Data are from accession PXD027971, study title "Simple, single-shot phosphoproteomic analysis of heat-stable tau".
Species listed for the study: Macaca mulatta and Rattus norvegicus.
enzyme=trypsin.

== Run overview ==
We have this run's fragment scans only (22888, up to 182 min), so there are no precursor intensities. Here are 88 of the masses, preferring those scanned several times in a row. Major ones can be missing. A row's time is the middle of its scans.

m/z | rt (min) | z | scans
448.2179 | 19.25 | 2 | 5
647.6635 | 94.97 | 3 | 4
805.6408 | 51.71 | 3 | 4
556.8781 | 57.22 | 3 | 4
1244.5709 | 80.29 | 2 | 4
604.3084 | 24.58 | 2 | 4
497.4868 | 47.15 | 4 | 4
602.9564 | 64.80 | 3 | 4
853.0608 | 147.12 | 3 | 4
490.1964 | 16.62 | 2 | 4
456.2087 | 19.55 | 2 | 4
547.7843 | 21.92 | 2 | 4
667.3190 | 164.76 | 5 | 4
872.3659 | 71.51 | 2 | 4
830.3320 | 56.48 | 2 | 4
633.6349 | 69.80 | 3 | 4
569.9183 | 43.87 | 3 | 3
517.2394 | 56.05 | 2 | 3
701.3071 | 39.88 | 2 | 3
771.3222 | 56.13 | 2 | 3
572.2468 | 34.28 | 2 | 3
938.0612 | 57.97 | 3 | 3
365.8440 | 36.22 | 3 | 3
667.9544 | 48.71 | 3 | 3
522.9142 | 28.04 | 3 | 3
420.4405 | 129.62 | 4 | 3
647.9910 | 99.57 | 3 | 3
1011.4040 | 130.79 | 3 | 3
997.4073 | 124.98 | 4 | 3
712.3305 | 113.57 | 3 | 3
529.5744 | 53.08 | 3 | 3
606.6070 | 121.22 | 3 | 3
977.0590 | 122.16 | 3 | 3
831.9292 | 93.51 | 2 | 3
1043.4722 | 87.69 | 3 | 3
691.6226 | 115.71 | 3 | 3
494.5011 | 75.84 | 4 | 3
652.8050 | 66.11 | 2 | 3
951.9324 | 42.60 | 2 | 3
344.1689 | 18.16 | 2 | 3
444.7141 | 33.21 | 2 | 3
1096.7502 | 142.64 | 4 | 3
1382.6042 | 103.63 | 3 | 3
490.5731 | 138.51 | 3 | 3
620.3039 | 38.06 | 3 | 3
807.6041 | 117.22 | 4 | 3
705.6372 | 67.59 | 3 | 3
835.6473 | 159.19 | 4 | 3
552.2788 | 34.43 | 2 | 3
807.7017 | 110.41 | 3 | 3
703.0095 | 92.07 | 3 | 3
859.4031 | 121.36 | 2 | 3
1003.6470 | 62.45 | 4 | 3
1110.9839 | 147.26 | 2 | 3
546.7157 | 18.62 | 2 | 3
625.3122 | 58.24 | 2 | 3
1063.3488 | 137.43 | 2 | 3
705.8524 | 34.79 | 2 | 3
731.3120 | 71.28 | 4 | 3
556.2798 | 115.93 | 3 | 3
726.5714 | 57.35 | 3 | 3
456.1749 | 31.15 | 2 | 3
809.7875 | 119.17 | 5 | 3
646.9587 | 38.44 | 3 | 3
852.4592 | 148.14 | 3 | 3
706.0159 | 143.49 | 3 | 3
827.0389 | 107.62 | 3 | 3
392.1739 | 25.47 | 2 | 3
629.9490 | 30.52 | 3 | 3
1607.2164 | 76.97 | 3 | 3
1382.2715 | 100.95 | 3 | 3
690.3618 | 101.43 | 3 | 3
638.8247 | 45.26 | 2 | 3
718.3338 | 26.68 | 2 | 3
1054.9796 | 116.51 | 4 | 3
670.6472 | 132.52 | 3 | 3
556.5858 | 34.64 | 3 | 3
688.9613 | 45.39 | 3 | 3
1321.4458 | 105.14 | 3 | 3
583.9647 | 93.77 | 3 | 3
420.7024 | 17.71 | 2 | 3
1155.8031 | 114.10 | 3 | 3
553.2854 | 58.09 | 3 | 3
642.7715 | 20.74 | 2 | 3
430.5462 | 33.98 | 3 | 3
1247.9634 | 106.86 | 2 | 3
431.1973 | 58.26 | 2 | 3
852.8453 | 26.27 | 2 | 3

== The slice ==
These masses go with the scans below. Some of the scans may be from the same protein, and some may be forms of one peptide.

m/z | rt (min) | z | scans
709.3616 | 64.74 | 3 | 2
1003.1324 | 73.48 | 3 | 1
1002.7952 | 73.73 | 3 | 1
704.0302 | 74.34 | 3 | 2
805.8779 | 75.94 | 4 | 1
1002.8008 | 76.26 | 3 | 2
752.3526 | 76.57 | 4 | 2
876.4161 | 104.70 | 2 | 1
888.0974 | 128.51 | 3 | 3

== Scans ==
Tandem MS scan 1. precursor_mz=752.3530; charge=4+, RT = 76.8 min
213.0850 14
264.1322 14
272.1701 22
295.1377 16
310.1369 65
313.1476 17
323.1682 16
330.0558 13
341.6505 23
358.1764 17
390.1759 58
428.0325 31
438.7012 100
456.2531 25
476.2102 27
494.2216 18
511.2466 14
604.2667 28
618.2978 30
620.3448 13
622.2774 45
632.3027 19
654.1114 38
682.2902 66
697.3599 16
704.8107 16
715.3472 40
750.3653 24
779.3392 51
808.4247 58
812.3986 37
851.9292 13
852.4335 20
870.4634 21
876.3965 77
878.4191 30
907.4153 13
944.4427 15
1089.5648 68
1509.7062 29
Possible sequences:
  RPTTPGPTPTT[Phospho]PPQPPDPSQPPPGPM[Oxidation]QH - toss-up, 55%
  RPTTPGPTPT[Phospho]TPPQPPDPSQPPPGPM[Oxidation]QH - long shot, 20%
  RPTTPGPTPTTPPQPPDPS[Phospho]QPPPGPM[Oxidation]QH - long shot, 5%
Protein: E3 ubiquitin-protein ligase PPP1R11 (Ppp1r11, Q6MFY6, Rattus norvegicus)
Peaks accounted for (first sequence): 213.0850 = internal-PD; 295.1377 = internal-PSQ-H2O; 310.1369 = internal-PPD; 313.1476 = internal-PSQ; 323.1682 = internal-PPQ; 341.6505 = y6++; 358.1764 = y7-CH4SO++; 390.1759 = y7++; 438.7012 = y8++; 456.2531 = b4; 494.2216 = y9-NH3++; 618.2978 = y6-CH4SO; 622.2774 = internal-PPDPSQ; 632.3027 = internal-PPQPPD; 682.2902 = y6; 715.3472 = y7-CH4SO; 779.3392 = y7; 808.4247 = b8; 812.3986 = y8-CH4SO; 876.3965 = y8; 1089.5648 = b11-H3PO4; 1509.7062 = b14

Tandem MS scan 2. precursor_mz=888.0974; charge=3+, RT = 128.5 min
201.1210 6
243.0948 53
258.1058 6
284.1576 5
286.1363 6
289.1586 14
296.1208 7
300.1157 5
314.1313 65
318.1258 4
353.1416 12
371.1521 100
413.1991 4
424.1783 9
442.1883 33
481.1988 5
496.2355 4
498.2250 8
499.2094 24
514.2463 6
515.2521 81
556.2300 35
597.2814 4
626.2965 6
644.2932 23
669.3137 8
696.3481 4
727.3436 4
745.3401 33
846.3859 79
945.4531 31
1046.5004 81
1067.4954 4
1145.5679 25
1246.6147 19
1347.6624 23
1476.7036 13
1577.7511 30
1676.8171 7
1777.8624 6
Possible sequences:
  [Acetyl]-AEAGAGGLSETVTETTVTVTTEPENR - near certain, 99%
Protein: E3 ubiquitin-protein ligase PPP1R11 (Ppp1r11, Q6MFY6, Rattus norvegicus)
Peaks accounted for: 201.1210 = internal-LS; 243.0948 = b2; 258.1058 = internal-EAG; 286.1363 = a3; 289.1586 = y2; 296.1208 = b3-H2O; 300.1157 = internal-SET-H2O; 314.1313 = b3; 318.1258 = internal-SET; 353.1416 = b4-H2O; 371.1521 = b4; 424.1783 = b5-H2O; 442.1883 = b5; 481.1988 = b6-H2O; 498.2250 = y4-NH3; 499.2094 = b6; 515.2521 = y4; 556.2300 = b7; 644.2932 = y5; 669.3137 = b8; 745.3401 = y6; 846.3859 = y7; 945.4531 = y8; 1046.5004 = y9; 1067.4954 = b12-H2O; 1145.5679 = y10; 1246.6147 = y11; 1347.6624 = y12; 1476.7036 = y13; 1577.7511 = y14; 1676.8171 = y15; 1777.8624 = y16

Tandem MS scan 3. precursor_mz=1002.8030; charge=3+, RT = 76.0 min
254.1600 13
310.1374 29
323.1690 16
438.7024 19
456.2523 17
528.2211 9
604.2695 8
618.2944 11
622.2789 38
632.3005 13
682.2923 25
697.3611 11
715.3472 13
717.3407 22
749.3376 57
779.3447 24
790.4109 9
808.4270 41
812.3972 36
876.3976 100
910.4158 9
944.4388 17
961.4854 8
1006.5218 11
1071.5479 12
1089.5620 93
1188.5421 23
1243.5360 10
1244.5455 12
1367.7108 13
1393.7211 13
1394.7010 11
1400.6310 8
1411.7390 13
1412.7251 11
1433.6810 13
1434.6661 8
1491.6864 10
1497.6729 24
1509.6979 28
Possible sequences:
  RPTTPGPTPTT[Phospho]PPQPPDPSQPPPGPM[Oxidation]QH - very likely, 90%
Protein: E3 ubiquitin-protein ligase PPP1R11 (Ppp1r11, Q6MFY6, Rattus norvegicus)
Peaks accounted for: 254.1600 = b2; 310.1374 = internal-PPD; 323.1690 = internal-PPQ; 438.7024 = y8++; 456.2523 = b4; 528.2211 = y4; 618.2944 = y6-CH4SO; 622.2789 = internal-PPDPSQ; 632.3005 = internal-PPQPPD; 682.2923 = y6; 715.3472 = y7-CH4SO; 717.3407 = y14-CH4SO++; 749.3376 = y14++; 779.3447 = y7; 790.4109 = b8-H2O; 808.4270 = b8; 812.3972 = y8-CH4SO; 876.3976 = y8; 910.4158 = y17++; 1006.5218 = b10; 1089.5620 = b11-H3PO4; 1188.5421 = y11; 1400.6310 = y13; 1411.7390 = b14-H3PO4; 1491.6864 = b14-H2O; 1497.6729 = y14; 1509.6979 = b14

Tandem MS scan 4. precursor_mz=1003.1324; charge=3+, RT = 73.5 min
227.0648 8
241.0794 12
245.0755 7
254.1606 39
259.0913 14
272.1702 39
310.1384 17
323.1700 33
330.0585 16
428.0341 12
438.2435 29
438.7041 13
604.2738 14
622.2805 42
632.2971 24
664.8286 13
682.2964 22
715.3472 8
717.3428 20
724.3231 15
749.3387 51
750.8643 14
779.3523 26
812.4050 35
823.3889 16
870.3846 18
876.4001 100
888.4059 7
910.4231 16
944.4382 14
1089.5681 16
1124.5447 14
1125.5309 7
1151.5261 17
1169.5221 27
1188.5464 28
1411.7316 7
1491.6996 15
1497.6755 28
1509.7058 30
Possible sequences:
  RPTT[Phospho]PGPTPTTPPQPPDPSQPPPGPM[Oxidation]QH as its M+1 isotope - toss-up, 50%
  RPT[Phospho]TPGPTPTTPPQPPDPSQPPPGPM[Oxidation]QH as its M+1 isotope - long shot, 15%
  RPT[Phospho]TPGPTPTTPPQPPDPSQPPP[Oxidation]GPMQH as its M+1 isotope - long shot, 15%
  RPTTPGPT[Phospho]PTTPPQPPDPSQPPPGPM[Oxidation]QH as its M+1 isotope - long shot, 10%
Protein: E3 ubiquitin-protein ligase PPP1R11 (Ppp1r11, Q6MFY6, Rattus norvegicus)
Peaks accounted for (first sequence): 254.1606 = b2; 310.1384 = internal-PPD; 323.1700 = internal-PPQ; 438.2435 = b4-H3PO4; 438.7041 = y8++; 622.2805 = internal-PPDPSQ; 682.2964 = y6; 715.3472 = y7-CH4SO; 717.3428 = y14-CH4SO++; 749.3387 = y14++; 779.3523 = y7; 812.4050 = y8-CH4SO; 870.3846 = b8-H2O; 876.4001 = y8; 910.4231 = y17++; 1089.5681 = b11-H3PO4; 1124.5447 = y11-CH4SO; 1169.5221 = b11-H2O; 1188.5464 = y11; 1411.7316 = b14-H3PO4; 1491.6996 = b14-H2O; 1497.6755 = y14; 1509.7058 = b14

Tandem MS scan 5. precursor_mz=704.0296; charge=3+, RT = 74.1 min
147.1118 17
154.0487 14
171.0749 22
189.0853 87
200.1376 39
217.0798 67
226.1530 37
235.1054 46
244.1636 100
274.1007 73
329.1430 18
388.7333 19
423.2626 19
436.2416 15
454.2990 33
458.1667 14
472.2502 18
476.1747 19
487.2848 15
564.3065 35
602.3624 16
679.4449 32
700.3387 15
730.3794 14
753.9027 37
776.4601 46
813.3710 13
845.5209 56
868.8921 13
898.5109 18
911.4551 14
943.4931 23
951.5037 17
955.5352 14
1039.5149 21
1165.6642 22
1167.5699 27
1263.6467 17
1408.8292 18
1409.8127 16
Possible sequences:
  SEGMAKPPLQQPS[Phospho]PKPIPK - near certain, 99%
Protein: Protein piccolo (Pclo, Q9JKS6, Rattus norvegicus)
Peaks accounted for: 147.1118 = y1; 189.0853 = a2; 200.1376 = internal-AK; 217.0798 = b2; 226.1530 = y2-H2O; 244.1636 = y2; 274.1007 = b3; 423.2626 = y8-H3PO4++; 454.2990 = y4; 458.1667 = b5-H2O; 472.2502 = y8++; 476.1747 = b5; 564.3065 = internal-PPLQQ; 679.4449 = y6; 700.3387 = internal-PS[Phospho]PKPI; 753.9027 = y13++; 845.5209 = y8-H3PO4; 868.8921 = b16-NH3++; 898.5109 = y17-H3PO4++; 911.4551 = b9; 943.4931 = y8; 1039.5149 = b10; 1167.5699 = b11; 1408.8292 = y13-H3PO4

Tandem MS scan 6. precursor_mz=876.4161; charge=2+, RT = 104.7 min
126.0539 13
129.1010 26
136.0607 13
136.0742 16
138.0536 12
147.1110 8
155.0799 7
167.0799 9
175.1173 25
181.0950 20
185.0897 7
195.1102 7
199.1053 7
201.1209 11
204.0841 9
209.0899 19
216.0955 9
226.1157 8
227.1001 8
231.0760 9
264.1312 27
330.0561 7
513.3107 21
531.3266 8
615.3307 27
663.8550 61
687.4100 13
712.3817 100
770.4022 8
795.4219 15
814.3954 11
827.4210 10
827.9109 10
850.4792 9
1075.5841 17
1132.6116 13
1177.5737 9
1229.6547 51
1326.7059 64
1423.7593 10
Possible sequences:
  M[Oxidation]T[Phospho]PPPGPQYGVGSVLR - near certain, 99%
Protein: a variant or close relative of Protein piccolo (Pclo, Q9JKS6, Rattus norvegicus)
Peaks accounted for: 136.0742 = immonium Y; 155.0799 = internal-PG; 175.1173 = y1; 195.1102 = internal-PP; 226.1157 = internal-PQ; 231.0760 = b2-H3PO4; 513.3107 = y5-H2O; 531.3266 = y5; 615.3307 = y12++; 663.8550 = y13++; 687.4100 = y7; 712.3817 = y14++; 827.4210 = prec-H3PO4++; 850.4792 = y8; 1075.5841 = y10; 1132.6116 = y11; 1229.6547 = y12; 1326.7059 = y13; 1423.7593 = y14

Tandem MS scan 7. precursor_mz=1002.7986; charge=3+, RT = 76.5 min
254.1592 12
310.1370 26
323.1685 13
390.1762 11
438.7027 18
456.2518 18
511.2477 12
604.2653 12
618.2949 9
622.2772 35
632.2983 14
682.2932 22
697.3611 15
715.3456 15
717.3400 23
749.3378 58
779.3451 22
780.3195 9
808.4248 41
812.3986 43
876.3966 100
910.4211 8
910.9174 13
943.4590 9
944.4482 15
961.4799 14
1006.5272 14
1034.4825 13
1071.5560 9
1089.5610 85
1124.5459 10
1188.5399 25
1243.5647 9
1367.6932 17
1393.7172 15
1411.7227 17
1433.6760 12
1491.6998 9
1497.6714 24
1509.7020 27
Same precursor as scan 3. Shared peaks include that scan's y6, y7, y8, y8++, y11, y14, y14++ and y17++.
Possible sequences:
  RPTTPGPTPTT[Phospho]PPQPPDPSQPPPGPM[Oxidation]QH - very likely, 85%
Protein: E3 ubiquitin-protein ligase PPP1R11 (Ppp1r11, Q6MFY6, Rattus norvegicus)
Peaks accounted for: 254.1592 = b2; 310.1370 = internal-PPD; 323.1685 = internal-PPQ; 390.1762 = y7++; 438.7027 = y8++; 456.2518 = b4; 618.2949 = y6-CH4SO; 622.2772 = internal-PPDPSQ; 632.2983 = internal-PPQPPD; 682.2932 = y6; 715.3456 = y7-CH4SO; 717.3400 = y14-CH4SO++; 749.3378 = y14++; 779.3451 = y7; 808.4248 = b8; 812.3986 = y8-CH4SO; 876.3966 = y8; 910.4211 = y17++; 910.9174 = y17++ isotope; 1006.5272 = b10; 1089.5610 = b11-H3PO4; 1124.5459 = y11-CH4SO; 1188.5399 = y11; 1411.7227 = b14-H3PO4; 1433.6760 = y14-CH4SO; 1491.6998 = b14-H2O; 1497.6714 = y14; 1509.7020 = b14

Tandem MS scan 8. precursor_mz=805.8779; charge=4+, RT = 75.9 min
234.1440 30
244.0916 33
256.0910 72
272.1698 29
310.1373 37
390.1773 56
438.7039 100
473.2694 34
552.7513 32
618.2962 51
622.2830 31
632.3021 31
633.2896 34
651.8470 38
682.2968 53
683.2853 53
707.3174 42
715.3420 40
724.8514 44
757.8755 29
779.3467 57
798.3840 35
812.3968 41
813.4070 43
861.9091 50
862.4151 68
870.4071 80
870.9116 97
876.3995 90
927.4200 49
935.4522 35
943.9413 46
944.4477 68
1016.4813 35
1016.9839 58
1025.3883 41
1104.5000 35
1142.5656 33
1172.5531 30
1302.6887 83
Possible sequences:
  GRRPTTPGPT[Phospho]PTTPPQPPDPSQPPPGPM[Oxidation]QH as its M+1 isotope - long shot, 20%
  GRRPTT[Phospho]PGPTPTTPPQPPDPSQPPPGPM[Oxidation]QH as its M+1 isotope - long shot, 15%
  GRRPTTPGPTPTT[Phospho]PPQPPDPSQPPPGPM[Oxidation]QH as its M+1 isotope - long shot, 10%
  GRRPT[Phospho]TPGPTPTTPPQPPDPSQPPP[Oxidation]GPMQH as its M+1 isotope - long shot, 5%
Protein: E3 ubiquitin-protein ligase PPP1R11 (Ppp1r11, Q6MFY6, Rattus norvegicus), if the peptide is right
Peaks accounted for (first sequence): 234.1440 = b4++; 310.1373 = internal-PPD; 390.1773 = y7++; 438.7039 = y8++; 618.2962 = y6-CH4SO; 622.2830 = internal-PPDPSQ; 632.3021 = internal-PPQPPD; 651.8470 = b13-H3PO4++; 682.2968 = y6; 779.3467 = y7; 812.3968 = y8-CH4SO; 813.4070 = y8-CH4SO isotope; 861.9091 = b16++; 862.4151 = b16++ isotope; 876.3995 = y8; 1016.4813 = b19++; 1016.9839 = b19++ isotope; 1172.5531 = b22++; 1302.6887 = b13-H3PO4

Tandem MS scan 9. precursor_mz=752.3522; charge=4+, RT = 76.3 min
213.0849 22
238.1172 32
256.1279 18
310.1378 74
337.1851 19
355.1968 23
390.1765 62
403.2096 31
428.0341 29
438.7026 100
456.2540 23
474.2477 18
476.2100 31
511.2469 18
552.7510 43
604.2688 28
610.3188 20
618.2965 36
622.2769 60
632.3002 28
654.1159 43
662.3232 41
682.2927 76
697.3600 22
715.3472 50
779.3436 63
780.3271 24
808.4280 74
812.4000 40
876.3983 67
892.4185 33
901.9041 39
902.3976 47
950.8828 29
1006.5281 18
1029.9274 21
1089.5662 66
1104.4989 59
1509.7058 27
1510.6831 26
Same neutral mass as scan 7, in a different charge state and at about the same time. The peaks in common include scan 7's b8, b10, b14, y6, y7, y7++, y8 and y8++.
Possible sequences:
  RPTTPGPTPTT[Phospho]PPQPPDPSQPPPGPM[Oxidation]QH - likely, 80%
  RPTTPGPTPTTPPQPPDPS[Phospho]QPPPGPM[Oxidation]QH - long shot, 5%
Protein: E3 ubiquitin-protein ligase PPP1R11 (Ppp1r11, Q6MFY6, Rattus norvegicus)
Peaks accounted for (first sequence): 213.0849 = internal-PD; 238.1172 = internal-TPG-H2O; 256.1279 = internal-TPG; 310.1378 = internal-PPD; 390.1765 = y7++; 438.7026 = y8++; 456.2540 = b4; 618.2965 = y6-CH4SO; 622.2769 = internal-PPDPSQ; 632.3002 = internal-PPQPPD; 682.2927 = y6; 715.3472 = y7-CH4SO; 779.3436 = y7; 808.4280 = b8; 812.4000 = y8-CH4SO; 876.3983 = y8; 901.9041 = y17-NH3++; 902.3976 = y17-NH3++ isotope; 1006.5281 = b10; 1089.5662 = b11-H3PO4; 1509.7058 = b14

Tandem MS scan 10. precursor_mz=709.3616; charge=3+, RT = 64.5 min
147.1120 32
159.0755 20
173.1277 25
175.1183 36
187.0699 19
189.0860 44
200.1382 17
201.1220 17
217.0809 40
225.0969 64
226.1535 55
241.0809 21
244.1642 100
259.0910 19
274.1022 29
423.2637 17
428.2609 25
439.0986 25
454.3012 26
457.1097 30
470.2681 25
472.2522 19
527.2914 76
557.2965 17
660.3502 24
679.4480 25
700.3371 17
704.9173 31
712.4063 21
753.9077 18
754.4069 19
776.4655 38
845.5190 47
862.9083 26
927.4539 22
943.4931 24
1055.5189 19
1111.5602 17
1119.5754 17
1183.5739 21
Relative to scan 5, the neutral mass is about 16.00 Da heavier. The peaks in common include scan 5's b3, y1, y2, y4, y6, y8, y8++ and y13++. Shifted by that mass: that scan's b9 to 927.4539, b10 to 1055.5189, b11 to 1183.5739.
Possible sequences:
  SEGM[Oxidation]AKPPLQQPS[Phospho]PKPIPK - near certain, 99%
Protein: Protein piccolo (Pclo, Q9JKS6, Rattus norvegicus)
Peaks accounted for: 147.1120 = y1; 159.0755 = internal-EG-CO; 187.0699 = internal-EG; 189.0860 = a2; 200.1382 = internal-AK; 217.0809 = b2; 226.1535 = y2-H2O; 244.1642 = y2; 274.1022 = b3; 423.2637 = y8-H3PO4++; 454.3012 = y4; 472.2522 = y8++; 679.4480 = y6; 700.3371 = internal-PS[Phospho]PKPI; 704.9173 = y13-H3PO4++; 753.9077 = y13++; 754.4069 = y13++ isotope; 845.5190 = y8-H3PO4; 927.4539 = b9; 943.4931 = y8; 1055.5189 = b10; 1119.5754 = b11-CH4SO; 1183.5739 = b11

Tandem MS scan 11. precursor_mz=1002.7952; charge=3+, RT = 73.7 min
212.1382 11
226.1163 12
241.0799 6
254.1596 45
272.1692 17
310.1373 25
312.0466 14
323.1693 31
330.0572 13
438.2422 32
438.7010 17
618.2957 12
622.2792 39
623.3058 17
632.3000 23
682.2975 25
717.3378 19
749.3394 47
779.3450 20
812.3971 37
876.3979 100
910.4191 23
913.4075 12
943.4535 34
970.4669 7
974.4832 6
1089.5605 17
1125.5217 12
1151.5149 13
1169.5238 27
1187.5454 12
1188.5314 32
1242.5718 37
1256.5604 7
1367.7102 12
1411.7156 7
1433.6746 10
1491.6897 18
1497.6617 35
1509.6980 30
Possible sequences:
  RPTTPGPT[Phospho]PTTPPQPPDPSQPPPGPM[Oxidation]QH - toss-up, 45%
  RPTT[Phospho]PGPTPTTPPQPPDPSQPPPGPM[Oxidation]QH - long shot, 30%
  RPT[Phospho]TPGPTPTTPPQPPDPSQPPPGPM[Oxidation]QH - long shot, 10%
Protein: E3 ubiquitin-protein ligase PPP1R11 (Ppp1r11, Q6MFY6, Rattus norvegicus)
Peaks accounted for (first sequence): 226.1163 = internal-PQ; 254.1596 = b2; 310.1373 = internal-PPD; 323.1693 = internal-PPQ; 438.2422 = b4-H2O; 438.7010 = y8++; 618.2957 = y6-CH4SO; 622.2792 = internal-PPDPSQ; 632.3000 = internal-PPQPPD; 682.2975 = y6; 717.3378 = y14-CH4SO++; 749.3394 = y14++; 779.3450 = y7; 812.3971 = y8-CH4SO; 876.3979 = y8; 910.4191 = y17++; 1089.5605 = b11-H3PO4; 1169.5238 = b11-H2O; 1187.5454 = b11; 1188.5314 = y11; 1411.7156 = b14-H3PO4; 1433.6746 = y14-CH4SO; 1491.6897 = b14-H2O; 1497.6617 = y14; 1509.6980 = b14

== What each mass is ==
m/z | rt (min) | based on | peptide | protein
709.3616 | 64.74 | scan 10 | SEGM[Oxidation]AKPPLQQPS[Phospho]PKPIPK | Pclo
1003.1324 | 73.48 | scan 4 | RPTT[Phospho]PGPTPTTPPQPPDPSQPPPGPM[Oxidation]QH as its M+1 isotope (site uncertain) | Ppp1r11
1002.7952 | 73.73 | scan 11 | RPTTPGPT[Phospho]PTTPPQPPDPSQPPPGPM[Oxidation]QH (site uncertain) | Ppp1r11
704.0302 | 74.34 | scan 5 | SEGMAKPPLQQPS[Phospho]PKPIPK | Pclo
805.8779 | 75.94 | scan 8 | GRRPTTPGPT[Phospho]PTTPPQPPDPSQPPPGPM[Oxidation]QH as its M+1 isotope (only a guess) | Ppp1r11, if the peptide is right
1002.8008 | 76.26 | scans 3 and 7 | RPTTPGPTPTT[Phospho]PPQPPDPSQPPPGPM[Oxidation]QH | Ppp1r11
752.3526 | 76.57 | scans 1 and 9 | RPTTPGPTPTT[Phospho]PPQPPDPSQPPPGPM[Oxidation]QH (site uncertain) | Ppp1r11
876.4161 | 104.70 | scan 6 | M[Oxidation]T[Phospho]PPPGPQYGVGSVLR | a variant or close relative of Pclo
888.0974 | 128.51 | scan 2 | [Acetyl]-AEAGAGGLSETVTETTVTVTTEPENR | Ppp1r11

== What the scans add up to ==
- Scans 1, 2, 3, 4, 7, 9 and 11: 2 peptides of E3 ubiquitin-protein ligase PPP1R11 (Ppp1r11, Q6MFY6, Rattus norvegicus). These scans cover residues 2-27 and 100-127 of its 127 residues. Scan 8 may belong here too.
- Scans 5, 6 and 10: 2 peptides of Protein piccolo (Pclo, Q9JKS6, Rattus norvegicus) or of its close relatives.